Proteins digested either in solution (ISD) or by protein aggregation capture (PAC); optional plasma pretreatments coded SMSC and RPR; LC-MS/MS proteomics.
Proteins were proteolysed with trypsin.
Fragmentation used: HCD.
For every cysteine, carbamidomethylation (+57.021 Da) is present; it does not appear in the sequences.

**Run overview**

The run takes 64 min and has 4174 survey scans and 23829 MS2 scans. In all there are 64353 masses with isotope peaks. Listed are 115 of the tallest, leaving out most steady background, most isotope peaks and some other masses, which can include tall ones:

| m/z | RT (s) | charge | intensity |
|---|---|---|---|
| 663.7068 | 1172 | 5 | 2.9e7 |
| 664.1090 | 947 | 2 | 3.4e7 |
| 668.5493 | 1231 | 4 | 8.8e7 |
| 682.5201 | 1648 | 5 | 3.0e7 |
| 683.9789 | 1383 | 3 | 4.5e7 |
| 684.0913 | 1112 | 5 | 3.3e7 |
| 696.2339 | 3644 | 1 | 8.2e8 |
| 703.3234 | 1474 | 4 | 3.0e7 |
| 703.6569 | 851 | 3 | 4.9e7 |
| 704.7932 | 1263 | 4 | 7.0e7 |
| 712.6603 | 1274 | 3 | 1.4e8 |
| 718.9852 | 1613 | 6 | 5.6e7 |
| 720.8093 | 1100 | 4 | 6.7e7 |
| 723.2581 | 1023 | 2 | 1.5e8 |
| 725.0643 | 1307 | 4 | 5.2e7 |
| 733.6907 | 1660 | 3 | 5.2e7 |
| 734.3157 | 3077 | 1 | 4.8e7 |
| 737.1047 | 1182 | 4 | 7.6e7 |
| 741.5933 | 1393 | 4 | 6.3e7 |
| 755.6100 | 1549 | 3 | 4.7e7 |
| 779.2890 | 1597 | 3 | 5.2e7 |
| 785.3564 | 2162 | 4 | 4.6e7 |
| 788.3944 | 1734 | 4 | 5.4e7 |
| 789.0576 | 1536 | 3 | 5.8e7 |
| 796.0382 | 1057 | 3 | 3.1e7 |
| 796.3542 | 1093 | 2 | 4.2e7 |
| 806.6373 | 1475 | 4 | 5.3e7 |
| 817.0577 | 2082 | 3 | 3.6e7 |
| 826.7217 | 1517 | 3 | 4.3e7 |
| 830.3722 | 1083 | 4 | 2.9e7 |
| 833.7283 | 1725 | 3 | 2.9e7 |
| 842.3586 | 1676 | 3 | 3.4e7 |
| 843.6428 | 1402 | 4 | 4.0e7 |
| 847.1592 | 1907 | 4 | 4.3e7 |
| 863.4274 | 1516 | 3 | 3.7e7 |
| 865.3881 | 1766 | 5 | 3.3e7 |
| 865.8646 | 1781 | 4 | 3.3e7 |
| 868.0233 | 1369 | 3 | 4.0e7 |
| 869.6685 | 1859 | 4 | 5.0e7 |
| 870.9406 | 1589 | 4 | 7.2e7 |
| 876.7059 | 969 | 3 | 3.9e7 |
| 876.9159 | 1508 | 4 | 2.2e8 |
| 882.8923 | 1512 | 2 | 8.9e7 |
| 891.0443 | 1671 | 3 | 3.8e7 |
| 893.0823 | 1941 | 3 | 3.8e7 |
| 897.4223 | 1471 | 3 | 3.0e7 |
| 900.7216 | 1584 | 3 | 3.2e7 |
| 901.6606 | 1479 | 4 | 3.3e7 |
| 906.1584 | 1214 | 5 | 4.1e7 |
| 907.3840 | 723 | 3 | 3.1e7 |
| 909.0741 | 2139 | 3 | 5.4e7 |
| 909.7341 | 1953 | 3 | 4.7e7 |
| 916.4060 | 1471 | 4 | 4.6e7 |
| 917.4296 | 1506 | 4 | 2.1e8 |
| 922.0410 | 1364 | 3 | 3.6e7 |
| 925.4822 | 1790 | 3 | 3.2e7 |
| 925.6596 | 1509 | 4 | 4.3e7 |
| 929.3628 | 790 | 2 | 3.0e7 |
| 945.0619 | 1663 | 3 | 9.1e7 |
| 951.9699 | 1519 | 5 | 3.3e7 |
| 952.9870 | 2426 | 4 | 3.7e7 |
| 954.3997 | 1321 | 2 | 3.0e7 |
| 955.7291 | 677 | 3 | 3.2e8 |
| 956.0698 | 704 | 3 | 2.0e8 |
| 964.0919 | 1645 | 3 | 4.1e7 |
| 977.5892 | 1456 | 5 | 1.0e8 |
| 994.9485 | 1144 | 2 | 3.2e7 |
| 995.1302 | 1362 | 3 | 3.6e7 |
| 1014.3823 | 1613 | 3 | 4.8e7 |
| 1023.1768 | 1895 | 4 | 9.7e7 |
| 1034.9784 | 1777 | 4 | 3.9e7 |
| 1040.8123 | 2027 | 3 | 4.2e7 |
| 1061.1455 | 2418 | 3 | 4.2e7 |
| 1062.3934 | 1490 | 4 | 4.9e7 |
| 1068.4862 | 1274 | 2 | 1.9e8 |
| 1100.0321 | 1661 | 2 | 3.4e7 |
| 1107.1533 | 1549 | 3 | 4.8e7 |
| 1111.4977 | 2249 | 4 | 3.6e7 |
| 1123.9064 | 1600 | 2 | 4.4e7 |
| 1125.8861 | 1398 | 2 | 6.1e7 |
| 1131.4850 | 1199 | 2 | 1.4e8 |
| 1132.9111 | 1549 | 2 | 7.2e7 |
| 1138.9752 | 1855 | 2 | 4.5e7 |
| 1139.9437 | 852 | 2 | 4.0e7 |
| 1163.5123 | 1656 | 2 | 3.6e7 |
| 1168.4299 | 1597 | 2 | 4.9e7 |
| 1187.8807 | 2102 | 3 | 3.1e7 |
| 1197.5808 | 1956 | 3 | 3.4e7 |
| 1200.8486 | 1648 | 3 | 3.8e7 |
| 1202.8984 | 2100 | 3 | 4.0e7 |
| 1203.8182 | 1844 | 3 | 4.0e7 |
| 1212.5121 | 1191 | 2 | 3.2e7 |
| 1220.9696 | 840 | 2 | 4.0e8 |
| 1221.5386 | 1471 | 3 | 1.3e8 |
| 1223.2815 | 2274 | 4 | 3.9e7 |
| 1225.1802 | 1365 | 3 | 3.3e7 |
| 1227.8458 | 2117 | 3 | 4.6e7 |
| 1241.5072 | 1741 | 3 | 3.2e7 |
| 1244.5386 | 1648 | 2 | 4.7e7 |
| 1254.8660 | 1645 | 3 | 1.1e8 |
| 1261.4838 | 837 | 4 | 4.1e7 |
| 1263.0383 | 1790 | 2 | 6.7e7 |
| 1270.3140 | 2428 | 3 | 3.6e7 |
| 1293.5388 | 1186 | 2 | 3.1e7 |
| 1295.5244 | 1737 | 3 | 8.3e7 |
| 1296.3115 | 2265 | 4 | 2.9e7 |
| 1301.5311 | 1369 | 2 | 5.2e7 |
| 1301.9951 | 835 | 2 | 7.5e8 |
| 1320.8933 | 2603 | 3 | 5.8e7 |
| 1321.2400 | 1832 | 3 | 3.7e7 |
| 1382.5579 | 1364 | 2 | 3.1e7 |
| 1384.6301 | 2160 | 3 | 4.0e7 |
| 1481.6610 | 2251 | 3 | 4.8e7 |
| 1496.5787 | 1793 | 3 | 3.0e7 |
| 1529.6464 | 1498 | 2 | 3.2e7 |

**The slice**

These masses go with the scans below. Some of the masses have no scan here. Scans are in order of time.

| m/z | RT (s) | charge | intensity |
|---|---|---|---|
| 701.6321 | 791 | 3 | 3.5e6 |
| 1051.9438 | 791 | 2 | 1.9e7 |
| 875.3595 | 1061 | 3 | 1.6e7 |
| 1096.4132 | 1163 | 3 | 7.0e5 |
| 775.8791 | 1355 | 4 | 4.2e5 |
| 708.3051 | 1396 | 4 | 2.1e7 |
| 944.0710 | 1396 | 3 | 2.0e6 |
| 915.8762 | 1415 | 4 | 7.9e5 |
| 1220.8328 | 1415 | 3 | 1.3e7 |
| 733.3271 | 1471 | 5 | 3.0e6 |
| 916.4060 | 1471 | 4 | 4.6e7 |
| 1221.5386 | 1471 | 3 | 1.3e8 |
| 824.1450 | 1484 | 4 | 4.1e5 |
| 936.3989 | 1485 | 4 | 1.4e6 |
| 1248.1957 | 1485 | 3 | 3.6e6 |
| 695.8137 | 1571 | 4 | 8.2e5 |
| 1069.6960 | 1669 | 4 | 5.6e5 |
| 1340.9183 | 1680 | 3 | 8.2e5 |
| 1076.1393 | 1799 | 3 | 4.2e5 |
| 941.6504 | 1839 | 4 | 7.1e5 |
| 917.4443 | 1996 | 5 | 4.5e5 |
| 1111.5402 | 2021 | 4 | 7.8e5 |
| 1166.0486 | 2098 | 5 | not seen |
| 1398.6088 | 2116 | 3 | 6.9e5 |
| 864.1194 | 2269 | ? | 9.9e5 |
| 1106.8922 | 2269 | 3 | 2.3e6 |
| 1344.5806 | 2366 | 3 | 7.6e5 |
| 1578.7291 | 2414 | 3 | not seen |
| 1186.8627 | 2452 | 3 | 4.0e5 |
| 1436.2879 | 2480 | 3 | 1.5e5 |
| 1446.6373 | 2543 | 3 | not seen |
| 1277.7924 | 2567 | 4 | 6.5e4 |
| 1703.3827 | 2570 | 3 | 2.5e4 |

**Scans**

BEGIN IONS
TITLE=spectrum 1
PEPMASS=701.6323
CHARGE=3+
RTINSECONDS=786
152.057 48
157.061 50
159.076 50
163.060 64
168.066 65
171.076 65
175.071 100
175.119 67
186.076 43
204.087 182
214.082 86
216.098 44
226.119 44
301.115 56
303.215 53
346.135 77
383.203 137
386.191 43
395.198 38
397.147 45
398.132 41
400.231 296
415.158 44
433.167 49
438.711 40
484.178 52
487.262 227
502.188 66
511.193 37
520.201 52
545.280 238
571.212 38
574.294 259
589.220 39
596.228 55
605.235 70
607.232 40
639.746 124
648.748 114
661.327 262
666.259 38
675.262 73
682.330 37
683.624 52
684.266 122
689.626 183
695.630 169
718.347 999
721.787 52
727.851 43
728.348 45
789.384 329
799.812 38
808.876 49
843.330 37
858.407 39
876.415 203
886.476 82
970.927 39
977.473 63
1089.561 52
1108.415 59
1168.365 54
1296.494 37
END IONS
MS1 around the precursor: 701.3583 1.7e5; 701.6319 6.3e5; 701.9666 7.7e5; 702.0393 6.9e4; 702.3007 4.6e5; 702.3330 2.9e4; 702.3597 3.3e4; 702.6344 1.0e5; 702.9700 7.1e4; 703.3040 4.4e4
Fragment assignments: y1 = 175.119, y4 = 400.231, y5 = 487.262, y6 = 574.294, y7 = 661.327, y8 = 718.347, y9 = 789.384, y9 2+ = 395.198, y10 = 876.415, y10 2+ = 438.711, y11 = 977.473, b2 = 175.071, b4 = 346.135, b5 = 433.167, b6 = 520.201, b7 = 607.232, y4-NH3 = 383.203, y9-H2O 2+ = 386.191, y10-H2O = 858.407, b2-H2O = 157.061, b3-H2O = 214.082, b5-H2O = 415.158, b6-H2O = 502.188, b7-H2O = 589.220, b14-H2O = 1108.415, b16-H2O = 1296.494, parent-H2O 3+ = 695.630, int(SA) = 159.076, int(SAG) = 216.098, int(PGA) = 226.119
Shortlist:
* SSGNSSSSGSGSGSTSAGSSSPGAR | very strong

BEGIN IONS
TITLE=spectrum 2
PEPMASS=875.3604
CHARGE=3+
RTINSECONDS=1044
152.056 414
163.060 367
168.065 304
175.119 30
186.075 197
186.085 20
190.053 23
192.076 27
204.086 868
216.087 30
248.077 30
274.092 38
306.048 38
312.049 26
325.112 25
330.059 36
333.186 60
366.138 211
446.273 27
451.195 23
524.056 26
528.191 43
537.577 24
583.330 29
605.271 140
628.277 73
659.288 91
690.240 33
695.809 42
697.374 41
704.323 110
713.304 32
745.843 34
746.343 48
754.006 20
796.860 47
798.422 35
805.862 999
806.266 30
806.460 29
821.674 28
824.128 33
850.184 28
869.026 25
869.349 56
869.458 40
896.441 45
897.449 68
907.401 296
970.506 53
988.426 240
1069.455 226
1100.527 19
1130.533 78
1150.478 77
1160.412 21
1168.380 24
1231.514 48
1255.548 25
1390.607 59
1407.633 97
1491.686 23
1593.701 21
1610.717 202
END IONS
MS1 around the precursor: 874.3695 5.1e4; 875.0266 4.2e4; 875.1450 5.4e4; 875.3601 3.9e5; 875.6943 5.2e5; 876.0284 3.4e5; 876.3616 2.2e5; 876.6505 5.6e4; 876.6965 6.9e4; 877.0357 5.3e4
Fragment assignments: y1 = 175.119, y3 = 333.186, y4 = 446.273, y5 = 583.330, y6 = 697.374, y7 = 798.422, y8 = 869.458, y9 = 970.506, y10 = 1130.533, ox HexNAc-2H2O = 168.065, ox HexNAc-H2O = 186.075, ox HexNAc = 204.086, ox HexHexNAc = 366.138, ox Hex2HexNAc = 528.191, Y1 3+ = 537.577, Y2 3+ = 605.271, Y3 3+ = 659.288, Y0 2+ = 704.323, Y4 3+ = 713.304, Y1 2+ = 805.862, Y2 2+ = 907.401, Y3 2+ = 988.426, Y4 2+ = 1069.455, Y5 2+ = 1150.478, Y0 = 1407.633, Y1 = 1610.717
Shortlist:
* YN(+1216.42)CTATNHIGTR | strong

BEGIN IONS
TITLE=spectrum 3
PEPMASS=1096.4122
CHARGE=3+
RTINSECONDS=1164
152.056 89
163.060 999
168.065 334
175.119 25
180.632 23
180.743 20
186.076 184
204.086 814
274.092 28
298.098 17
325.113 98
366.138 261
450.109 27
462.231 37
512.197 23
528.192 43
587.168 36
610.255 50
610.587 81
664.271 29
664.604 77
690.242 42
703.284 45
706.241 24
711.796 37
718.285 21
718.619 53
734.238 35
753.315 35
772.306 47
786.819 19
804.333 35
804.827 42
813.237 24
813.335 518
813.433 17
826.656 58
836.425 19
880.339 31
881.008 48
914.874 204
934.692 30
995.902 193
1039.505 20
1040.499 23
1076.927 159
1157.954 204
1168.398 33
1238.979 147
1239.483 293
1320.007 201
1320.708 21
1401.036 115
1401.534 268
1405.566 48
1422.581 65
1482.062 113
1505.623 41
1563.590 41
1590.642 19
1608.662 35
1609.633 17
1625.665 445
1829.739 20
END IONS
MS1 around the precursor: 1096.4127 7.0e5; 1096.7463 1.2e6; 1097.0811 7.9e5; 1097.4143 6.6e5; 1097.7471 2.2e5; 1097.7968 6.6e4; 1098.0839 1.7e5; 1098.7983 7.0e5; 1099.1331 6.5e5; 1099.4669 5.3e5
Fragment assignments: y1 = 175.119, y4 = 462.231, y7 = 836.425, b3 = 450.109, b4 = 587.168, b5 = 734.238, a5 = 706.241, ox HexNAc-2H2O = 168.065, ox HexNAc-H2O = 186.076, ox HexNAc = 204.086, ox HexHexNAc = 366.138, ox Hex2HexNAc = 528.192, Y2 3+ = 610.255, Y3 3+ = 664.271, Y0 2+ = 711.796, Y4 3+ = 718.285, Y5 3+ = 772.306, Y1 2+ = 813.335, Y2 2+ = 914.874, Y3 2+ = 995.902, Y4 2+ = 1076.927, Y5 2+ = 1157.954, Y0 = 1422.581, Y1 = 1625.665, int(CH) = 298.098, Y2 3+ isotope = 610.587, Y4 3+ isotope = 718.619
Shortlist:
* CECHFLNGTER, glycosylated (about 1865 Da of glycan, composition uncertain) | strong

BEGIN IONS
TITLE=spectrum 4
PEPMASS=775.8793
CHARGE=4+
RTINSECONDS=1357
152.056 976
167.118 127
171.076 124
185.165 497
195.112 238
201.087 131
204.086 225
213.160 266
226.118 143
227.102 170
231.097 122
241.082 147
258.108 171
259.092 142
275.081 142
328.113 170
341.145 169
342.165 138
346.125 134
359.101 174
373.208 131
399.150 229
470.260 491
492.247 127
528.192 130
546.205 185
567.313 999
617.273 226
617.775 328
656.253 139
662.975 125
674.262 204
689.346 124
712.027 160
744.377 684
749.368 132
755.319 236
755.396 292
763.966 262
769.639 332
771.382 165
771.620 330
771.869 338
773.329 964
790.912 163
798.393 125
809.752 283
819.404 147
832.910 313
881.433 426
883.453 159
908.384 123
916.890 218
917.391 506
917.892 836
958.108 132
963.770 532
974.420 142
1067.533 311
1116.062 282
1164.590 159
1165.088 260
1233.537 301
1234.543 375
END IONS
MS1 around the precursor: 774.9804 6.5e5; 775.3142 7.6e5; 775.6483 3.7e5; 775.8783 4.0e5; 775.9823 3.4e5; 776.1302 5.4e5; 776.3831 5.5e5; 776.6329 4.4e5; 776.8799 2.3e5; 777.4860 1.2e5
Fragment assignments: y3 = 373.208, y4 = 470.260, y5 = 567.313, y14 2+ = 755.396, y15 2+ = 790.912, y17 2+ = 883.453, y21 2+ = 1067.533, y21 3+ = 712.027, y22 2+ = 1116.062, y22 3+ = 744.377, y23 2+ = 1164.590, y24 3+ = 809.752, b2 = 259.092, b3 = 346.125, b5 = 546.205, b6 = 674.262, b7 = 773.329, y9-H2O 2+ = 492.247, b2-H2O = 241.082, b3-H2O = 328.113, b4-H2O = 399.150, b5-H2O = 528.192, b6-H2O = 656.253, b7-H2O = 755.319, a2 = 231.097, parent-H2O 4+ = 771.382, parent-NH3 4+ = 771.620, int(PP-CO) = 167.118, int(PP) = 195.112, int(AE) = 201.087, int(PE) = 227.102, int(EQ) = 258.108, parent-NH3 4+ isotope = 771.869, y23 2+ isotope = 1165.088
Shortlist:
* EESAEQVPPPAEAGQAPTGRPEHPAPPPEK | strong

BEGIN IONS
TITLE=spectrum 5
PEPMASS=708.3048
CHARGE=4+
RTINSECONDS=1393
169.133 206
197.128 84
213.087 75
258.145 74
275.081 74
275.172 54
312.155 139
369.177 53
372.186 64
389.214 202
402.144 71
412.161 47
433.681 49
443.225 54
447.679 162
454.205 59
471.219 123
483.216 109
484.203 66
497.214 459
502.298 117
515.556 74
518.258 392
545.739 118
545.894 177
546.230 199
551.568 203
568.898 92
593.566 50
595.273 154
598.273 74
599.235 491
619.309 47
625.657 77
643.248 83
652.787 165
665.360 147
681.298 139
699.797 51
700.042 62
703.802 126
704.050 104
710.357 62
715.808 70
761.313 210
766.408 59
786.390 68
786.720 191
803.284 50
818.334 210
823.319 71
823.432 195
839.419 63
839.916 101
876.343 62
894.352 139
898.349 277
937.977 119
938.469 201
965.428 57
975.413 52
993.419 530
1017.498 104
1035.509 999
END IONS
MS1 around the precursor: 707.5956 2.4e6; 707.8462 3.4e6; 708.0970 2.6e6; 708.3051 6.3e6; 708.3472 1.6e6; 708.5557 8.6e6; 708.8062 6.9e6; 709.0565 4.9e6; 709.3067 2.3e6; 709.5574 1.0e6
Fragment assignments: y2 = 275.172, y3 = 389.214, y4 = 502.298, y5 = 665.360, y6 = 766.408, y7 = 823.432, y9 = 1035.509, y9 2+ = 518.258, y10 2+ = 598.273, b7 = 823.319, b7 2+ = 412.161, b8 = 894.352, b8 2+ = 447.679, b9 = 993.419, b9 2+ = 497.214, b10 2+ = 545.739, b11 2+ = 595.273, b12 2+ = 652.787, b13 2+ = 681.298, b14 2+ = 761.313, b15 2+ = 818.334, b15 3+ = 545.894, b16 2+ = 898.349, y2-NH3 = 258.145, y3-NH3 = 372.186, y9-H2O = 1017.498, b8-H2O = 876.343, b9-H2O = 975.413, a9 = 965.428, parent-H2O 4+ = 703.802, parent-NH3 4+ = 704.050, int(VP-CO) = 169.133, int(VP) = 197.128, int(PD) = 213.087, int(CN) = 275.081, int(PVD) = 312.155, int(PVDG) = 369.177, int(PVDGCN) = 643.248, b15 3+ isotope = 546.230
Shortlist:
* ATECHHSAVPVDGCNCPDGTYLNQK | very strong

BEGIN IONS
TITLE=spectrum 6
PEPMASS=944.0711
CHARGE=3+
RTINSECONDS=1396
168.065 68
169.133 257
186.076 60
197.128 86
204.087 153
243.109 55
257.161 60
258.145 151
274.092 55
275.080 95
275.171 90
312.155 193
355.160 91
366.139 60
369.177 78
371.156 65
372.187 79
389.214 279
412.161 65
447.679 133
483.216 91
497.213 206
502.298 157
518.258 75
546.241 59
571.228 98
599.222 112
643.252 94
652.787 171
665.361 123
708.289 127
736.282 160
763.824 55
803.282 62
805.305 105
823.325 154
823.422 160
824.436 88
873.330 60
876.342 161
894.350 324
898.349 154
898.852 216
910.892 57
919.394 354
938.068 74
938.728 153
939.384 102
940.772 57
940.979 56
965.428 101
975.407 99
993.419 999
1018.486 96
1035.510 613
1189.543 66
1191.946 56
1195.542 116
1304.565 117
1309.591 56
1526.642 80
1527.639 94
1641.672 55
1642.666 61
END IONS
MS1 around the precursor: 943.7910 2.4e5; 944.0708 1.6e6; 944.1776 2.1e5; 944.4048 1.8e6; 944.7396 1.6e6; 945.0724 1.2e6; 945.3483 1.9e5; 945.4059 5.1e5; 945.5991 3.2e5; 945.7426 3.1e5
The same neutral mass as scan 5, at another charge and at about the same time. Recurring here: that scan's b16 2+, y2, y3, y4, y5, y7, y9 and y9 2+.
Fragment assignments: y2 = 275.171, y3 = 389.214, y4 = 502.298, y5 = 665.361, y7 = 823.422, y9 = 1035.510, y9 2+ = 518.258, y10 = 1195.542, y11 = 1309.591, y13 = 1526.642, y13 2+ = 763.824, y14 = 1641.672, y16 2+ = 919.394, b5 = 599.222, b6 = 736.282, b7 2+ = 412.161, b8 = 894.350, b8 2+ = 447.679, b9 = 993.419, b9 2+ = 497.213, b11 = 1189.543, b12 = 1304.565, b12 2+ = 652.787, b16 2+ = 898.349, y2-H2O = 257.161, y2-NH3 = 258.145, y3-NH3 = 372.187, y9-NH3 = 1018.486, b7-H2O = 805.305, b8-H2O = 876.342, b9-H2O = 975.407, a5 = 571.228, a6 = 708.289, a9 = 965.428, parent-H2O 3+ = 938.068, int(VP-CO) = 169.133, int(VP) = 197.128, int(NQ) = 243.109, int(CN) = 275.080, int(PVD) = 312.155, int(PVDG) = 369.177, int(PDGT) = 371.156, int(PVDGCN) = 643.252, b16 2+ isotope = 898.852, y13 isotope = 1527.639, y14 isotope = 1642.666
Shortlist:
* ATECHHSAVPVDGCNCPDGTYLNQK | very strong

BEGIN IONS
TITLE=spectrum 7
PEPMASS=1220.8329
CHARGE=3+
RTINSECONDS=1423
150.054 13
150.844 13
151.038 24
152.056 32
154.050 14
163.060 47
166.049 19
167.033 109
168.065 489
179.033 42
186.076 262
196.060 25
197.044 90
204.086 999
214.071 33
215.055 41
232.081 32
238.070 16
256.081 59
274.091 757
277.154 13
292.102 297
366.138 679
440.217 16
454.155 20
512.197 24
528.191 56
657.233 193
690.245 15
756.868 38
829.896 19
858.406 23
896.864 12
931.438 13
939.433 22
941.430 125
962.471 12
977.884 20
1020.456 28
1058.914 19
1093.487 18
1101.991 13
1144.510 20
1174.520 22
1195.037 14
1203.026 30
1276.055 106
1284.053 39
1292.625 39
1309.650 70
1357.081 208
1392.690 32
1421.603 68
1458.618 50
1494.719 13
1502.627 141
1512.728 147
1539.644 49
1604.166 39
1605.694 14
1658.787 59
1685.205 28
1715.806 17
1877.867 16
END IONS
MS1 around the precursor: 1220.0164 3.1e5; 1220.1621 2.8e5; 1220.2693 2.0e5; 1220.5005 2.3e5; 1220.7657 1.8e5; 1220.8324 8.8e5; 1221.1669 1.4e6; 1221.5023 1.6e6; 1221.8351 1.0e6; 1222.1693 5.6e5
Fragment assignments: b2 = 277.154, b3 = 440.217, b8 = 962.471, ox HexNAc-2H2O = 168.065, ox HexNAc-H2O = 186.076, ox HexNAc = 204.086, ox NeuAc-H2O = 274.091, ox NeuAc = 292.102, ox HexHexNAc = 366.138, ox HexHexNAcFuc = 512.197, ox Hex2HexNAc = 528.191, ox HexHexNAcNeuAc = 657.233, Y1 2+ = 756.868, Y1+Fuc 2+ = 829.896, Y2 2+ = 858.406, Y2+Fuc 2+ = 931.438, Y3 2+ = 939.433, Y4 2+ = 1020.456, Y0 = 1309.650, Y1 = 1512.728, Y1+Fuc = 1658.787, Y2 = 1715.806, Y3 = 1877.867
Shortlist:
* YLYLASN(+2350.83)HSNK | strong

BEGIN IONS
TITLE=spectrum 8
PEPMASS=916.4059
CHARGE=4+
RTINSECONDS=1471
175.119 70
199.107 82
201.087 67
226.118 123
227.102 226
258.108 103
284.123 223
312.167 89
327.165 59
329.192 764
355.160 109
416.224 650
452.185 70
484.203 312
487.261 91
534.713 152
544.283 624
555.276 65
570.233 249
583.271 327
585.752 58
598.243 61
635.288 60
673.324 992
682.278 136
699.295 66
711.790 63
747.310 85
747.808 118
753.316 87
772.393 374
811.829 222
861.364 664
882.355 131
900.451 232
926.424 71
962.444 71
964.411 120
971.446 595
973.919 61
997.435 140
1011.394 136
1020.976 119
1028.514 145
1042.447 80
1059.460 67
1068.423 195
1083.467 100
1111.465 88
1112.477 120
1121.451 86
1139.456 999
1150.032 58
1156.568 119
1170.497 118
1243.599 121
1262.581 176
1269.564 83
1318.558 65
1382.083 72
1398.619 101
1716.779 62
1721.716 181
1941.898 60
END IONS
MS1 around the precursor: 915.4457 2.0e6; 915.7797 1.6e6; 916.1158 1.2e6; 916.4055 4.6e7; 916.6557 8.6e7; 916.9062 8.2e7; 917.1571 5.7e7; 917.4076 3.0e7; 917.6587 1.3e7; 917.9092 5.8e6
Fragment assignments: y1 = 175.119, y3 = 329.192, y4 = 416.224, y5 = 487.261, y6 = 544.283, y7 = 673.324, y8 = 772.393, y9 = 900.451, y10 = 1028.514, y12 = 1156.568, y13 = 1243.599, y18 = 1716.779, y20 = 1941.898, y20 2+ = 971.446, y21 2+ = 1020.976, y26 2+ = 1262.581, b5 = 452.185, b7 = 682.278, b8 = 753.316, b9 = 882.355, b10 = 1011.394, b11 = 1068.423, b11 2+ = 534.713, b12 = 1139.456, b12 2+ = 570.233, b15 2+ = 711.790, b16 2+ = 747.310, b17 2+ = 811.829, b18 = 1721.716, b18 2+ = 861.364, b20 2+ = 973.919, b29 2+ = 1382.083, y3-NH3 = 312.167, y20-H2O 2+ = 962.444, b12-H2O = 1121.451, a12 = 1111.465, int(PE-CO) = 199.107, int(EA) = 201.087, int(PQ) = 226.118, int(PE) = 227.102, int(EGA) = 258.108, int(PEG) = 284.123, int(EGAP) = 355.160, int(PEGAE) = 484.203, int(PEGAEV) = 583.271, int(PQGGEE) = 598.243, b16 2+ isotope = 747.808, a12 isotope = 1112.477
Shortlist:
* GAHGETEAEEGAPEGAEVPQGGEETSGAQQVEGASPGR | very strong

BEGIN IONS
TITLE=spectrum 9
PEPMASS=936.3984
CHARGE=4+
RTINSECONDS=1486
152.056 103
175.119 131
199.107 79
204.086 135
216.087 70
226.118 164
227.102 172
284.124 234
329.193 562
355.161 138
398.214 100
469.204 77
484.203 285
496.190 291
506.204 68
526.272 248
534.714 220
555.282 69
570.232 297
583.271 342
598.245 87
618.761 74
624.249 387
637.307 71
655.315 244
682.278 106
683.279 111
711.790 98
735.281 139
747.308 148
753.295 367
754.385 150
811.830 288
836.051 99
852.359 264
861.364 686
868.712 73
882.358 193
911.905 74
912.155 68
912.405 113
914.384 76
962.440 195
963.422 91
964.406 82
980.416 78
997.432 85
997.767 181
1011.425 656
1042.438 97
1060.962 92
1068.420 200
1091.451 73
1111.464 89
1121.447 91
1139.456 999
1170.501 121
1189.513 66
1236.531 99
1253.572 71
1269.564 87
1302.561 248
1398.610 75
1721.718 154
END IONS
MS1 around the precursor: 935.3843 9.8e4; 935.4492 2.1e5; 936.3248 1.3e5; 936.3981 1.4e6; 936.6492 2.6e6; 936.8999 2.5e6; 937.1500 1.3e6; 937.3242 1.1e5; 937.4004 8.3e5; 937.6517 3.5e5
Relative to scan 8, the neutral mass is about 79.97 Da heavier. The peaks in common include scan 8's b12 2+, b15 2+, b16 2+, b17 2+, b18, b18 2+, y1 and y3. Moved by the same mass: scan 8's y4 to 496.190, y6 to 624.249, y7 to 753.295, y8 to 852.359, y9 to 980.416.
Fragment assignments: y1 = 175.119, y3 = 329.193, y4 = 496.190, y6 = 624.249, y7 = 753.295, y8 = 852.359, y9 = 980.416, y20 2+ = 1011.425, y21 2+ = 1060.962, y24 2+ = 1189.513, y26 2+ = 1302.561, b7 = 682.278, b9 = 882.358, b10 2+ = 506.204, b11 = 1068.420, b11 2+ = 534.714, b12 = 1139.456, b12 2+ = 570.232, b13 2+ = 618.761, b14 2+ = 683.279, b15 2+ = 711.790, b16 2+ = 747.308, b17 2+ = 811.830, b18 = 1721.718, b18 2+ = 861.364, y4-H3PO4 = 398.214, y6-H3PO4 = 526.272, y7-H3PO4 = 655.315, y7-H2O = 735.281, y8-H3PO4 = 754.385, y10-NH3 = 1091.451, y20-H3PO4 2+ = 962.440, y26-H3PO4 2+ = 1253.572, b12-H2O = 1121.447, a12 = 1111.464, parent-H3PO4 4+ = 911.905, int(PE-CO) = 199.107, int(PQ) = 226.118, int(PE) = 227.102, int(PEG) = 284.124, int(EGAP) = 355.161, int(PQGGE) = 469.204, int(PEGAE) = 484.203, int(PEGAEV) = 583.271, int(PQGGEE) = 598.245, parent-H3PO4 4+ isotope = 912.155, parent-H3PO4 4+ 2nd isotope = 912.405
Shortlist:
* GAHGETEAEEGAPEGAEVPQGGEETSGAQQVEGAS(+79.97)PGR | very strong

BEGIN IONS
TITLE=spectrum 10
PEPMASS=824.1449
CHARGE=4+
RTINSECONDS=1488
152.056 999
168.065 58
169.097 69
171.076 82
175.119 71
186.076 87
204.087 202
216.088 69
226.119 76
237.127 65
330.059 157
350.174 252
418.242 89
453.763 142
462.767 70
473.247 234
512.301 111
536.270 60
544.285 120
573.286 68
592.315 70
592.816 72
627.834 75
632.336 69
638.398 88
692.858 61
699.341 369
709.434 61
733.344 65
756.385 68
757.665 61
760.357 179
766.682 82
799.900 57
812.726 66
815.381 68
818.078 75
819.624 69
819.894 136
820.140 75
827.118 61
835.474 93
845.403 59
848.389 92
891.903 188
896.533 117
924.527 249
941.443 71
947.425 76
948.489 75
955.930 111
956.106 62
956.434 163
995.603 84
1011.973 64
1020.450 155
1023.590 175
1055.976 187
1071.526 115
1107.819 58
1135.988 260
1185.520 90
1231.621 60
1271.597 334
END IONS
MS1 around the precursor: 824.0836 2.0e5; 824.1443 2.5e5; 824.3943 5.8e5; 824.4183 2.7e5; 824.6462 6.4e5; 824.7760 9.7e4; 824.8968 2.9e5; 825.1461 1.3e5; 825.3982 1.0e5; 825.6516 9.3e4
Fragment assignments: y1 = 175.119, y5 = 473.247, y5 2+ = 237.127, y6 = 544.285, y8 = 760.357, y14 = 1271.597, y16 2+ = 733.344, y18 2+ = 848.389, y19 2+ = 891.903, y20 2+ = 955.930, y21 2+ = 1020.450, y22 2+ = 1055.976, y23 2+ = 1135.988, y23 3+ = 757.665, y24 2+ = 1185.520, b6 = 638.398, b7 = 709.434, b10 = 924.527, b10 2+ = 462.767, b11 = 1023.590, b11 2+ = 512.301, b12 2+ = 592.315, b13 2+ = 627.834, b15 2+ = 756.385, b16 2+ = 799.900, b26 3+ = 845.403, y10-NH3 = 956.434, y20-NH3 2+ = 947.425, b9-H2O = 835.474, b9-H2O 2+ = 418.242, b10-H2O 2+ = 453.763, a10 = 896.533, a11 = 995.603, parent-NH3 4+ = 819.894, int(AP) = 169.097, int(APG) = 226.119, b12 2+ isotope = 592.816, parent-NH3 4+ isotope = 820.140
Shortlist:
* LRPTAVAGSAVCAEQSTEGHPGSGNVSEAPGSGR | strong

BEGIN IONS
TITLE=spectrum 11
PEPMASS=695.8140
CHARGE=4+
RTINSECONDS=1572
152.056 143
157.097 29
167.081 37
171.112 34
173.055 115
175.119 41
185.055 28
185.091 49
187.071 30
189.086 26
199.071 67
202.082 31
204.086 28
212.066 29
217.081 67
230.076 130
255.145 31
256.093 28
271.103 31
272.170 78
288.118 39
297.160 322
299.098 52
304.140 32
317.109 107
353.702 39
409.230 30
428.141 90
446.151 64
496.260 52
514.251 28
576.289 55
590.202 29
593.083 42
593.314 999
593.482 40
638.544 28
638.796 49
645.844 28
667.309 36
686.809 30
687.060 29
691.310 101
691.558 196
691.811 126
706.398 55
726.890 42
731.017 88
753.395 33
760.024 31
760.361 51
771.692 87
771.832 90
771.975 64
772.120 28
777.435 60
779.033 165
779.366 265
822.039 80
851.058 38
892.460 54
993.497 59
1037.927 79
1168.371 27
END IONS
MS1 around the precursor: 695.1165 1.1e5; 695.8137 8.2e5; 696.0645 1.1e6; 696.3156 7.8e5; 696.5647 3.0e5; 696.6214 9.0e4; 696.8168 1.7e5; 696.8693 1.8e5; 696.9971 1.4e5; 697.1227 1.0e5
Fragment assignments: y1 = 175.119, y2 = 272.170, y3 = 409.230, y4 = 496.260, y5 = 593.314, y5 2+ = 297.160, y6 = 706.398, y6 2+ = 353.702, y7 = 777.435, y8 = 892.460, y9 = 993.497, y12 2+ = 645.844, y21 3+ = 731.017, y22 3+ = 760.024, y23 3+ = 779.033, y24 3+ = 822.039, y25 3+ = 851.058, y25 4+ = 638.544, b2 = 173.055, b3 = 230.076, b4 = 317.109, b5 = 446.151, b7 = 590.202, b22 2+ = 1037.927, y2-NH3 = 255.145, y5-NH3 = 576.289, b3-H2O = 212.066, b4-H2O = 299.098, b5-H2O = 428.141, a3 = 202.082, parent-H2O 4+ = 691.310, parent-NH3 4+ = 691.558, int(PS-CO) = 157.097, int(PS-H2O) = 167.081, int(PS) = 185.091, int(EG) = 187.071, int(SE-CO) = 189.086, int(SE-H2O) = 199.071, int(SE) = 217.081, int(TDA) = 288.118, int(PSLTD) = 514.251, y25 4+ isotope = 638.796, parent-NH3 4+ isotope = 691.811, y22 3+ isotope = 760.361, y23 3+ isotope = 779.366
Shortlist:
* DGGSEGSGGNNDGEKEPSLTDAIPSHPR | very strong

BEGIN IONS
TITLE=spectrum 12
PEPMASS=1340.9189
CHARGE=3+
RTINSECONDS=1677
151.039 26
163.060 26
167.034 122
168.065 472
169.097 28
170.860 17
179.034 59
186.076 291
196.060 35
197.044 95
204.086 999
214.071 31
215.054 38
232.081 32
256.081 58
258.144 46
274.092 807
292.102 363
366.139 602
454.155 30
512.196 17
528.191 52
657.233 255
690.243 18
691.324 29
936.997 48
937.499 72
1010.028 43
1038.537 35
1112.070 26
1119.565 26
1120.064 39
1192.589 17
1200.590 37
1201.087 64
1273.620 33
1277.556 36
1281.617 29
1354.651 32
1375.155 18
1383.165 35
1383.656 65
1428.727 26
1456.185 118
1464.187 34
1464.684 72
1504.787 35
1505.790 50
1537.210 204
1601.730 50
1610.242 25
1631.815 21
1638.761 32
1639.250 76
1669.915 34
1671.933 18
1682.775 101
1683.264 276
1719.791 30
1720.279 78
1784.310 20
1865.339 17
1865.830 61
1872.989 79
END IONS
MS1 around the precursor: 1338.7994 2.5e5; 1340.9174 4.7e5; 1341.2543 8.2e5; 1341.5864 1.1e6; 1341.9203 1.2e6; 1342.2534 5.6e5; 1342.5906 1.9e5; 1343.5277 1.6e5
Fragment assignments: no ion series assigned
Shortlist: no peptide assigned

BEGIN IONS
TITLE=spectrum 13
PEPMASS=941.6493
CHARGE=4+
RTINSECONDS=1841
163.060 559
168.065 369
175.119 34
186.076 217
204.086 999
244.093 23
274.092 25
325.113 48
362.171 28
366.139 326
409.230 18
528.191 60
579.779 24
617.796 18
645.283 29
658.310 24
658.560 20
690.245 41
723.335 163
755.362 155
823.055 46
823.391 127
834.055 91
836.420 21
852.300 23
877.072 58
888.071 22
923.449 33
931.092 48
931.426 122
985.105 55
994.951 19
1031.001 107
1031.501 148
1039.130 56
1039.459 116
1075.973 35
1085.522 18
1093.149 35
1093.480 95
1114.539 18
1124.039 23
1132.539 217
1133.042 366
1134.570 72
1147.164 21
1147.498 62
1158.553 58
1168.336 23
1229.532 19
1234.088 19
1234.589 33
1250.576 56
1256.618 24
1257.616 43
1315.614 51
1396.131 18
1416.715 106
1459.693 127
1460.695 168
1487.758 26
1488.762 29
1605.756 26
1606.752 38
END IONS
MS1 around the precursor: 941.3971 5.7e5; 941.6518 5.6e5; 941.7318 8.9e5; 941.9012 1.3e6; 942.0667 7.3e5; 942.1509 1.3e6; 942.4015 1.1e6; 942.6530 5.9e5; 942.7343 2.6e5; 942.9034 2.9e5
Fragment assignments: y1 = 175.119, y3 = 409.230, y6 = 723.335, y6 2+ = 362.171, y7 = 836.420, y8 = 923.449, y12 = 1416.715, y13 = 1487.758, b2 = 244.093, b6 = 645.283, ox HexNAc-2H2O = 168.065, ox HexNAc-H2O = 186.076, ox HexNAc = 204.086, ox HexHexNAc = 366.139, ox Hex2HexNAc = 528.191, Y1 3+ = 755.362, Y2 3+ = 823.055, Y3 3+ = 877.072, Y4 3+ = 931.092, Y5 3+ = 985.105, Y0 2+ = 1031.001, Y1 2+ = 1132.539, Y2 2+ = 1234.088, Y4 2+ = 1396.131, Y2 3+ isotope = 823.391, Y4 3+ isotope = 931.426, Y0 2+ isotope = 1031.501, Y1 2+ isotope = 1133.042, Y2 2+ isotope = 1234.589, y13 isotope = 1488.762
Shortlist:
* NESDKAPWPLSLPGCPHR carrying about 1703 Da of N-glycan of unsettled composition | strong

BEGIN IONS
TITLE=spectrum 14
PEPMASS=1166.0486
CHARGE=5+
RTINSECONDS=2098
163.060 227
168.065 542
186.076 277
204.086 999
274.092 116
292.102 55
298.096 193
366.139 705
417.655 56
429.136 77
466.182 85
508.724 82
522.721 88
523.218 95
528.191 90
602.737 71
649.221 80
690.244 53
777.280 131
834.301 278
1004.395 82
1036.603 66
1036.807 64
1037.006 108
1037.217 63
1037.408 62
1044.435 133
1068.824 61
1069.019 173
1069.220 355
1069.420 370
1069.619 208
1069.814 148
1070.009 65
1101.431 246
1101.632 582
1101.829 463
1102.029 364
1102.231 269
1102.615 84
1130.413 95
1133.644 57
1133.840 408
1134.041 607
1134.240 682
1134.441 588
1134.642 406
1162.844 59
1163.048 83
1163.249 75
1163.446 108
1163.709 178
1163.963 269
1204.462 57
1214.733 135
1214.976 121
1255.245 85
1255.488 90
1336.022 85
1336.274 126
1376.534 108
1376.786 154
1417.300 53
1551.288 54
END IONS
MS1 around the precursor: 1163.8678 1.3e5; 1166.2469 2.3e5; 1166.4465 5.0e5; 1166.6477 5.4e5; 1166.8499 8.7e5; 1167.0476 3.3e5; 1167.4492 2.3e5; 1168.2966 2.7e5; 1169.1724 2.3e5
Fragment assignments: y4 = 523.218, b2 = 298.096, b3 = 429.136, b5 = 649.221, b6 = 777.280, b7 = 834.301, b7 2+ = 417.655, b8 2+ = 466.182, b9 = 1044.435, b9 2+ = 522.721, b10 = 1204.462, b10 2+ = 602.737, ox HexNAc-2H2O = 168.065, ox HexNAc-H2O = 186.076, ox HexNAc = 204.086, ox HexHexNAc = 366.139, ox Hex2HexNAc = 528.191, Y5 5+ = 1068.824, Y1 4+ = 1163.446, Y5 5+ isotope = 1069.019, Y5 5+ 2nd isotope = 1069.220, Y5 5+ 3rd isotope = 1069.420
Shortlist:
* CHMGYQGPLCTDCMDGYFSSLRNETHSICTACDESCK, glycosylated (about 1378 Da of glycan, composition uncertain) | strong

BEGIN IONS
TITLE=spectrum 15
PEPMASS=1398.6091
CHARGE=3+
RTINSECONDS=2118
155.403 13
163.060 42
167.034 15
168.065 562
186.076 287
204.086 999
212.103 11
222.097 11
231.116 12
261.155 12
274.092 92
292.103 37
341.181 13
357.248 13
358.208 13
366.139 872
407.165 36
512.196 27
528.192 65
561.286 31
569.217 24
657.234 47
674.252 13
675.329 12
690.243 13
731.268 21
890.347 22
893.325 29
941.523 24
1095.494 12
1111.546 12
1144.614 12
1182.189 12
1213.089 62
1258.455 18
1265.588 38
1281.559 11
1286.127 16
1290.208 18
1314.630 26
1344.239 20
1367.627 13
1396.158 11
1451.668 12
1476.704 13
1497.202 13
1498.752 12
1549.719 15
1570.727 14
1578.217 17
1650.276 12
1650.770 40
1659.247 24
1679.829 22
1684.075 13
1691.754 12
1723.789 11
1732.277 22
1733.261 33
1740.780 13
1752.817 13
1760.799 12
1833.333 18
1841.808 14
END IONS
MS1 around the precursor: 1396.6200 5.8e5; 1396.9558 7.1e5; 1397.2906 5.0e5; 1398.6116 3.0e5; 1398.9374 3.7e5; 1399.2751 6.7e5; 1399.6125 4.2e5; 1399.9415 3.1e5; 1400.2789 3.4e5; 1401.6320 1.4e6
Fragment assignments: y2 = 261.155, y3 = 358.208, y9 = 941.523, y15 = 1498.752, b2 = 231.116, b11 = 1095.494, b12 = 1281.559, b14 = 1451.668, y3-NH3 = 341.181, ox HexNAc-2H2O = 168.065, ox HexNAc-H2O = 186.076, ox HexNAc = 204.086, ox HexHexNAc = 366.139, ox HexHexNAcFuc = 512.196, ox Hex2HexNAc = 528.192, Y0 2+ = 1111.546, Y1 2+ = 1213.089, Y1+Fuc 2+ = 1286.127, Y2 2+ = 1314.630, Y4 2+ = 1476.704, int(NP) = 212.103
Shortlist:
* VMYTTQGGGEAWGISVLNPNK plus an N-glycan near 1972 Da; its composition is open | strong

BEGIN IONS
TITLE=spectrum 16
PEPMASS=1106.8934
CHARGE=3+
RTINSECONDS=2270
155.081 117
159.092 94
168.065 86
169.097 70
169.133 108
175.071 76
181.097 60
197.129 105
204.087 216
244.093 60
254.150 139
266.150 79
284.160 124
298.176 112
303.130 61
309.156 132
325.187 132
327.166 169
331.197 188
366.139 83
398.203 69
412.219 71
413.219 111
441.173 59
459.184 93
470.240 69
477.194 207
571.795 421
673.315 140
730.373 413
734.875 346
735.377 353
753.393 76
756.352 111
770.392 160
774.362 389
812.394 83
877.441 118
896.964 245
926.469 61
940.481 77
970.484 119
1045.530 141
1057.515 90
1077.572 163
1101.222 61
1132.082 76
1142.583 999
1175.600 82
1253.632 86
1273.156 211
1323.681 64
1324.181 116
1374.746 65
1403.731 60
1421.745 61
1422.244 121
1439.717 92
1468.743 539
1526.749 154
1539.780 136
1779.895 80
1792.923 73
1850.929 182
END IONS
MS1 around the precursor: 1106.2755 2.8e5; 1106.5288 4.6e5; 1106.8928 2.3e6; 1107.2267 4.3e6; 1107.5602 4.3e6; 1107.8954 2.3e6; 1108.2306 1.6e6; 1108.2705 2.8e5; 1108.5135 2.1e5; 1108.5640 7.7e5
Fragment assignments: y3 = 331.197, y7 = 730.373, y8 = 877.441, y10 = 1045.530, y11 = 1142.583, y11 2+ = 571.795, y14 = 1468.743, y14 2+ = 734.875, y15 = 1539.780, y15 2+ = 770.392, y18 = 1792.923, y18 2+ = 896.964, y19 2+ = 940.481, y25 2+ = 1273.156, y26 2+ = 1323.681, y28 2+ = 1421.745, b2 = 175.071, b5 = 477.194, b7 = 673.315, b8 = 774.362, b10 = 970.484, b11 = 1057.515, b13 = 1253.632, b14 = 1439.717, b15 = 1526.749, b18 = 1779.895, b19 = 1850.929, b3-H2O = 244.093, b5-H2O = 459.184, b8-H2O = 756.352, parent-NH3 3+ = 1101.222, int(PG) = 155.081, int(AP) = 169.097, int(PV-CO) = 169.133, int(PV) = 197.129, int(PGV) = 254.150, int(PPA) = 266.150, int(PVS) = 284.160, int(PVT) = 298.176, int(SSQ) = 303.130, int(PTQ-H2O) = 309.156, int(QPV) = 325.187, int(PTQ) = 327.166, int(APTQ) = 398.203, int(SQPV) = 412.219, int(PPAF) = 413.219, int(SPVW) = 470.240, immonium W = 159.092, y14 2+ isotope = 735.377, y26 2+ isotope = 1324.181, y28 2+ isotope = 1422.244
Shortlist:
* SSSSQPVTPVSPVWSPGVAPTQPPAFPTSNPSK | very strong

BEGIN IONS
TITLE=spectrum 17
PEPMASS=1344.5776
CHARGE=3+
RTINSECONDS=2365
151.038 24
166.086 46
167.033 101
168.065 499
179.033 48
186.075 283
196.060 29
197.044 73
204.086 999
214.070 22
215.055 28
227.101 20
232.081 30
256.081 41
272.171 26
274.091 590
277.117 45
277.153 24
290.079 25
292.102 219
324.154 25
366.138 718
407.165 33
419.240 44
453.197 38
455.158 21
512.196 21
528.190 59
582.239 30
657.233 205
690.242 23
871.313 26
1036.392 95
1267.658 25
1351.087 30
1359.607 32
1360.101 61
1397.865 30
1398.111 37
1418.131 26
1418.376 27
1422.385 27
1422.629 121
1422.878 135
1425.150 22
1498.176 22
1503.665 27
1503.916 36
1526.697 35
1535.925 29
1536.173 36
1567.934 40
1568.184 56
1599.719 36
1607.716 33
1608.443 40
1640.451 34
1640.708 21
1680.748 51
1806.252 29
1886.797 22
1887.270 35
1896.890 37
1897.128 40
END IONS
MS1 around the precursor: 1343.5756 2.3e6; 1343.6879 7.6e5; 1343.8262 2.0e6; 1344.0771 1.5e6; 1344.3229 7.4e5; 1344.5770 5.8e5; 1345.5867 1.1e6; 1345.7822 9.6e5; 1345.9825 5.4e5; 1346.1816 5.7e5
Fragment assignments: no ion series assigned
Shortlist: none found

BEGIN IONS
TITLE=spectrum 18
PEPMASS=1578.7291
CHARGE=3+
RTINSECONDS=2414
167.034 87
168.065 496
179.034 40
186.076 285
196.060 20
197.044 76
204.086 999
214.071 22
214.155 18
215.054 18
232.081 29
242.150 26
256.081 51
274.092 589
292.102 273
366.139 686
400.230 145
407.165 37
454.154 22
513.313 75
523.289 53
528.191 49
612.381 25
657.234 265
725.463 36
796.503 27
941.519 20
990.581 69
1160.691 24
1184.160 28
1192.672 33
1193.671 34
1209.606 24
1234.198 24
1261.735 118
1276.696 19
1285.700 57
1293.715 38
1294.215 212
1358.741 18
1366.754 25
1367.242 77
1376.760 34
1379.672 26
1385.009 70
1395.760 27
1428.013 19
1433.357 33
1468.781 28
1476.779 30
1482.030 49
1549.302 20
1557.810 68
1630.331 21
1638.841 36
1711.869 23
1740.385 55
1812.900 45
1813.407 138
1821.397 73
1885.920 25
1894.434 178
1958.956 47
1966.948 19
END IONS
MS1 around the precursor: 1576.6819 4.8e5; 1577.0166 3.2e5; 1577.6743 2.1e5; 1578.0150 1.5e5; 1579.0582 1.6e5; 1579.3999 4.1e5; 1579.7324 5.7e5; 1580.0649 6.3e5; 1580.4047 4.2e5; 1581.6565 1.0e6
Fragment assignments: y4 = 400.230, y5 = 513.313, y6 = 612.381, y7 = 725.463, y8 = 796.503, y10 = 990.581, y12 = 1160.691, y13 = 1261.735, b2 = 242.150, y14-NH3 = 1358.741, b5-NH3 = 523.289, b12-H2O = 1276.696, b13-NH3 = 1376.760, a2 = 214.155, ox HexNAc-2H2O = 168.065, ox HexNAc-H2O = 186.076, ox HexNAc = 204.086, ox NeuAc-H2O = 274.092, ox NeuAc = 292.102, ox HexHexNAc = 366.139, ox Hex2HexNAc = 528.191, ox HexHexNAcNeuAc = 657.234, Y1 2+ = 1293.715, Y1+Fuc 2+ = 1366.754
Shortlist:
* QLINALQIN(+2350.83)NTAVGHALVLPAGR | strong

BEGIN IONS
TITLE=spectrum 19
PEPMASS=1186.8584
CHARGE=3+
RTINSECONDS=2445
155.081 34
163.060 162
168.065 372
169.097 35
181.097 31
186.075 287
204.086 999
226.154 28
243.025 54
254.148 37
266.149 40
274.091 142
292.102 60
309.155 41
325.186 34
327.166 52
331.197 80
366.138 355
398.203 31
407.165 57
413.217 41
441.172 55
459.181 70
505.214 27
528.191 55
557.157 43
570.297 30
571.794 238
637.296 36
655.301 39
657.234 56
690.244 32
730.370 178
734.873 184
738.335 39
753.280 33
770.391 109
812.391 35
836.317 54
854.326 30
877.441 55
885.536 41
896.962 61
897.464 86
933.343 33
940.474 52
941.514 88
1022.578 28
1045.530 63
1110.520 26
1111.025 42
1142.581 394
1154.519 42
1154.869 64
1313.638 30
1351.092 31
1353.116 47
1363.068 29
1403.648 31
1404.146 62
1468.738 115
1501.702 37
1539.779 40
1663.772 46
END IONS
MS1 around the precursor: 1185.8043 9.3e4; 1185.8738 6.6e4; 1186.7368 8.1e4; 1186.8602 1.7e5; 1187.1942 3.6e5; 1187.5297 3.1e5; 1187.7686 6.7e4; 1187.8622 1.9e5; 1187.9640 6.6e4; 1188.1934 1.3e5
Fragment assignments: y3 = 331.197, y7 = 730.370, y8 = 877.441, y10 = 1045.530, y11 = 1142.581, y11 2+ = 571.794, y14 = 1468.738, y14 2+ = 734.873, y15 = 1539.779, y15 2+ = 770.391, y18 2+ = 896.962, y25 2+ = 1353.116, y26 2+ = 1403.648, y28 2+ = 1501.702, b5 = 557.157, b7 = 753.280, b8 = 854.326, b5-H3PO4 = 459.181, b7-H3PO4 = 655.301, b8-H2O = 836.317, int(PGV) = 254.148, int(PPA) = 266.149, int(PTQ-H2O) = 309.155, int(QPV) = 325.186, int(PTQ) = 327.166, int(APTQ) = 398.203, int(PPAF) = 413.217, y18 2+ isotope = 897.464, y26 2+ isotope = 1404.146
Shortlist:
* S(+79.97)SSSQPVTPVS(+79.97)PVWS(+79.97)PGVAPTQPPAFPTSNPSK | weak
* SS(+79.97)SSQPVTPVS(+79.97)PVWS(+79.97)PGVAPTQPPAFPTSNPSK | very weak
* SSSS(+79.97)QPVTPVS(+79.97)PVWS(+79.97)PGVAPTQPPAFPTSNPSK | very weak
* SSS(+79.97)SQPVTPVS(+79.97)PVWS(+79.97)PGVAPTQPPAFPTSNPSK | very weak
These differ only in where the modification sits.

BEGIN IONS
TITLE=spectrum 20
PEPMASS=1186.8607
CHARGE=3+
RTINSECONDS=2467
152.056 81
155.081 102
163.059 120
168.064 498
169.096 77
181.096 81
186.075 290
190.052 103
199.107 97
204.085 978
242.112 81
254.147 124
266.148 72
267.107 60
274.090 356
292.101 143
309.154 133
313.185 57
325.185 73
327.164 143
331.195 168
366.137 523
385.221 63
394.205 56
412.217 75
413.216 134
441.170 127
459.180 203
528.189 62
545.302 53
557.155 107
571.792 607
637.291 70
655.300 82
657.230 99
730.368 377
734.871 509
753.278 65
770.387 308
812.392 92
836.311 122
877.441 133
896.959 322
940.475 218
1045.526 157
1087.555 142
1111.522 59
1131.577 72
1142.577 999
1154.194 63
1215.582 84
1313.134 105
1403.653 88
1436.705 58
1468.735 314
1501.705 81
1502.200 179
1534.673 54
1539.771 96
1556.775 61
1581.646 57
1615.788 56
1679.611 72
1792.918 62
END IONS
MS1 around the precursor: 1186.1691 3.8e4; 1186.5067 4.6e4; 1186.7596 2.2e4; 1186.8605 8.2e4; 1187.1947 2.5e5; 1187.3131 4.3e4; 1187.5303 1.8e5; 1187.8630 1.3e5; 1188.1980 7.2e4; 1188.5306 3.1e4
Fragment assignments: y3 = 331.195, y7 = 730.368, y8 = 877.441, y10 = 1045.526, y11 = 1142.577, y11 2+ = 571.792, y14 = 1468.735, y14 2+ = 734.871, y15 = 1539.771, y15 2+ = 770.387, y18 = 1792.918, y18 2+ = 896.959, y19 2+ = 940.475, y22 2+ = 1131.577, y25 2+ = 1313.134, y26 2+ = 1403.653, y28 2+ = 1501.705, b5 = 557.155, b7 = 753.278, b14 = 1679.611, y3-H2O = 313.185, b5-H3PO4 = 459.180, b7-H3PO4 = 655.300, b8-H3PO4 = 836.311, parent-H3PO4 3+ = 1154.194, int(PG) = 155.081, int(AP) = 169.096, int(PT-H2O) = 181.096, int(PT) = 199.107, int(SPG) = 242.112, int(PGV) = 254.147, int(PPA) = 266.148, int(PTQ-H2O) = 309.154, int(QPV) = 325.185, int(PTQ) = 327.164, int(QPPA) = 394.205, int(SQPV) = 412.217, int(PPAF) = 413.216, y28 2+ isotope = 1502.200
Shortlist:
* S(+79.97)SSSQPVT(+79.97)PVS(+79.97)PVWSPGVAPTQPPAFPTSNPSK | very weak
* SSSS(+79.97)QPVT(+79.97)PVS(+79.97)PVWSPGVAPTQPPAFPTSNPSK | very weak
* SS(+79.97)SSQPVT(+79.97)PVS(+79.97)PVWSPGVAPTQPPAFPTSNPSK | very weak
* SSS(+79.97)SQPVT(+79.97)PVS(+79.97)PVWSPGVAPTQPPAFPTSNPSK | very weak
These differ only in where the modification sits.

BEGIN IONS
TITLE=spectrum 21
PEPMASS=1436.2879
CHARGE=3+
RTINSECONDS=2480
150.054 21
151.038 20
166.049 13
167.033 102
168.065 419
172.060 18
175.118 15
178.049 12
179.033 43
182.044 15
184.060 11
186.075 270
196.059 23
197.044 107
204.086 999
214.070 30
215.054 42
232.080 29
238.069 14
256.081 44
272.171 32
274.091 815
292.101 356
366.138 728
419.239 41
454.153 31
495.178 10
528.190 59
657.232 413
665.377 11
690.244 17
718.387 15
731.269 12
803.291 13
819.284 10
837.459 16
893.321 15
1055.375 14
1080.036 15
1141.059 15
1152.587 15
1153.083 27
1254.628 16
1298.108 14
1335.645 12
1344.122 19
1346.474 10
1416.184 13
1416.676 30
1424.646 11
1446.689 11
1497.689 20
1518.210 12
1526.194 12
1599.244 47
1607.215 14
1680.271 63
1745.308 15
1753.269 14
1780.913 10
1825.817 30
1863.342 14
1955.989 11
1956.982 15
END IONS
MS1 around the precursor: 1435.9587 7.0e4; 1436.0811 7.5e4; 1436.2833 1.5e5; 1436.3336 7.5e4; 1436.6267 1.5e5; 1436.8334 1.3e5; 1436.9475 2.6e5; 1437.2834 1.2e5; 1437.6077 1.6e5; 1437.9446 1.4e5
Fragment assignments: y1 = 175.118, y2 = 272.171, y3 = 419.239, y5 = 665.377, y7 = 837.459, ox HexNAc-2H2O = 168.065, ox HexNAc-H2O = 186.075, ox HexNAc = 204.086, ox NeuAc-H2O = 274.091, ox NeuAc = 292.101, ox HexHexNAc = 366.138, ox Hex2HexNAc = 528.190, ox HexHexNAcNeuAc = 657.232, Y1 2+ = 1080.036, Y5 2+ = 1424.646, Y0 = 1955.989, Y0 isotope = 1956.982
Shortlist:
* IYVLDGTQNDTAFVFPR, glycosylated (about 2351 Da of glycan, composition uncertain) | strong

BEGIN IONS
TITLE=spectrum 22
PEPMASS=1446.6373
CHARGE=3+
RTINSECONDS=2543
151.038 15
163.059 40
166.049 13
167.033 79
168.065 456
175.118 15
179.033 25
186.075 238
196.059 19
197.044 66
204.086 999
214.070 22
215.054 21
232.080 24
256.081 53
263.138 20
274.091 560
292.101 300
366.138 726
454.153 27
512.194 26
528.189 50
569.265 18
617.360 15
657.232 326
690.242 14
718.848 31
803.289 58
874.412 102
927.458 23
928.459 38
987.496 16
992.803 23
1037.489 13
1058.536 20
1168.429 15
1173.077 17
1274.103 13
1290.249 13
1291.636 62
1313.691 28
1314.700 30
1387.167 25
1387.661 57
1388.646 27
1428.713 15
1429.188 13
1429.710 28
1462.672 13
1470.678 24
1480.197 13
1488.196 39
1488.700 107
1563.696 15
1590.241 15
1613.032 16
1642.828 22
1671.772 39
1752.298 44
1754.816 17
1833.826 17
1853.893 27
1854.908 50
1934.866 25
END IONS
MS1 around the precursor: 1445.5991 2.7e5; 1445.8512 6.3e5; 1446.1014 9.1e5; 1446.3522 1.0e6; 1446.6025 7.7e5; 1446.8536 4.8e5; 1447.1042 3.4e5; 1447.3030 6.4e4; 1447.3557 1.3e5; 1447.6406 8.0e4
Fragment assignments: no ion series assigned
Shortlist: unknown

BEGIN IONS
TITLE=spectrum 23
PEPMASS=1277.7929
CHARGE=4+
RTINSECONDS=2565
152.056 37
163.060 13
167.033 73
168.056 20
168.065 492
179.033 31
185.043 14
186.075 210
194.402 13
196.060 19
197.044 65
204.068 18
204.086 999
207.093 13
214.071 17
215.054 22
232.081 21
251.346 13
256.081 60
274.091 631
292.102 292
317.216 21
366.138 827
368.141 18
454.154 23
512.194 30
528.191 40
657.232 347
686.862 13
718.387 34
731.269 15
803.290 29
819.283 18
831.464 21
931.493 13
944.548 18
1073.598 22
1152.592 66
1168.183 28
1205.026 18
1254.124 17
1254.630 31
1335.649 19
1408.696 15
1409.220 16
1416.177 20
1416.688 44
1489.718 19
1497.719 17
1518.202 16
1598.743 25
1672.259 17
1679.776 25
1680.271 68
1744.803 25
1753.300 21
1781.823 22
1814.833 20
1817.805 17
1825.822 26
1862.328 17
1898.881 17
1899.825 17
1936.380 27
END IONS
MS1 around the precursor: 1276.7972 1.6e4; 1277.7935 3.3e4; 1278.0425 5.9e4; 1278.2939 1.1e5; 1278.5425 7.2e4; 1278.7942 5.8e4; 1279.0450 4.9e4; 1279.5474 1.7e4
Fragment assignments: y3 = 317.216, y6 = 718.387, y7 = 831.464, y8 = 944.548, y9 = 1073.598, ox HexNAc-2H2O = 168.065, ox HexNAc-H2O = 186.075, ox HexNAc = 204.086, ox NeuAc-H2O = 274.091, ox NeuAc = 292.102, ox HexHexNAc = 366.138, ox HexHexNAcFuc = 512.194, ox Hex2HexNAc = 528.191, ox HexHexNAcNeuAc = 657.232, Y1 2+ = 1152.592, Y2 2+ = 1254.124, Y4 2+ = 1416.177, Y2 2+ isotope = 1254.630, Y4 2+ isotope = 1416.688
Shortlist:
* VLSN(+3007.06)NSDANLELINTWVAK | strong

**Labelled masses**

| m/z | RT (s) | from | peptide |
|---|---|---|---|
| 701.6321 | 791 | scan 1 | SSGNSSSSGSGSGSTSAGSSSPGAR |
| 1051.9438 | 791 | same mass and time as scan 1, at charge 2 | SSGNSSSSGSGSGSTSAGSSSPGAR |
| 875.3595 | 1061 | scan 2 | YN(+1216.42)CTATNHIGTR |
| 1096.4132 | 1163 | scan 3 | CECHFLNGTER, glycosylated (about 1865 Da of glycan, composition uncertain) |
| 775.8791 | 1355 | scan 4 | EESAEQVPPPAEAGQAPTGRPEHPAPPPEK |
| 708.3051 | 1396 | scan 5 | ATECHHSAVPVDGCNCPDGTYLNQK |
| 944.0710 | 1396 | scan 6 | ATECHHSAVPVDGCNCPDGTYLNQK |
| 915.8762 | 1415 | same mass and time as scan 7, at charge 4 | YLYLASN(+2350.83)HSNK |
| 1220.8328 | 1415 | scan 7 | YLYLASN(+2350.83)HSNK |
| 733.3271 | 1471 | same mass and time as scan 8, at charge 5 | GAHGETEAEEGAPEGAEVPQGGEETSGAQQVEGASPGR |
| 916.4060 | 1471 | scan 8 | GAHGETEAEEGAPEGAEVPQGGEETSGAQQVEGASPGR |
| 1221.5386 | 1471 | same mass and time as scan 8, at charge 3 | GAHGETEAEEGAPEGAEVPQGGEETSGAQQVEGASPGR |
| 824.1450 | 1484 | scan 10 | LRPTAVAGSAVCAEQSTEGHPGSGNVSEAPGSGR |
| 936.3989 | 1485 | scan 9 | GAHGETEAEEGAPEGAEVPQGGEETSGAQQVEGAS(+79.97)PGR |
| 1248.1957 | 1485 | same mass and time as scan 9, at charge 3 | GAHGETEAEEGAPEGAEVPQGGEETSGAQQVEGAS(+79.97)PGR |
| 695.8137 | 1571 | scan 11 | DGGSEGSGGNNDGEKEPSLTDAIPSHPR |
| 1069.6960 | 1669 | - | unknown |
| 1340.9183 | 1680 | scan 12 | unknown |
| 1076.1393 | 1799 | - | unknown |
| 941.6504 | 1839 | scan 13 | NESDKAPWPLSLPGCPHR carrying about 1703 Da of N-glycan of unsettled composition |
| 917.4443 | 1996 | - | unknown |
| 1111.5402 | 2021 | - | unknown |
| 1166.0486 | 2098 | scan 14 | CHMGYQGPLCTDCMDGYFSSLRNETHSICTACDESCK carrying about 1378 Da of N-glycan of unsettled composition |
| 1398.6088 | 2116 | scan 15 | VMYTTQGGGEAWGISVLNPNK plus an N-glycan near 1972 Da; its composition is open |
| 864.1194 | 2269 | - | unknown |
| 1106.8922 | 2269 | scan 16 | SSSSQPVTPVSPVWSPGVAPTQPPAFPTSNPSK |
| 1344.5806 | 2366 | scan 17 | unknown |
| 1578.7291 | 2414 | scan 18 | QLINALQIN(+2350.83)NTAVGHALVLPAGR |
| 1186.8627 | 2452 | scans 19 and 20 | S(+79.97)SSSQPVTPVS(+79.97)PVWS(+79.97)PGVAPTQPPAFPTSNPSK (site uncertain) |
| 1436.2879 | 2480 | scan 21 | IYVLDGTQNDTAFVFPR, glycosylated (about 2351 Da of glycan, composition uncertain) |
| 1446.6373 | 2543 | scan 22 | unknown |
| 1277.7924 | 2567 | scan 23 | VLSN(+3007.06)NSDANLELINTWVAK |
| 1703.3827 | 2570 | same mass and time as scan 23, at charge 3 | VLSN(+3007.06)NSDANLELINTWVAK |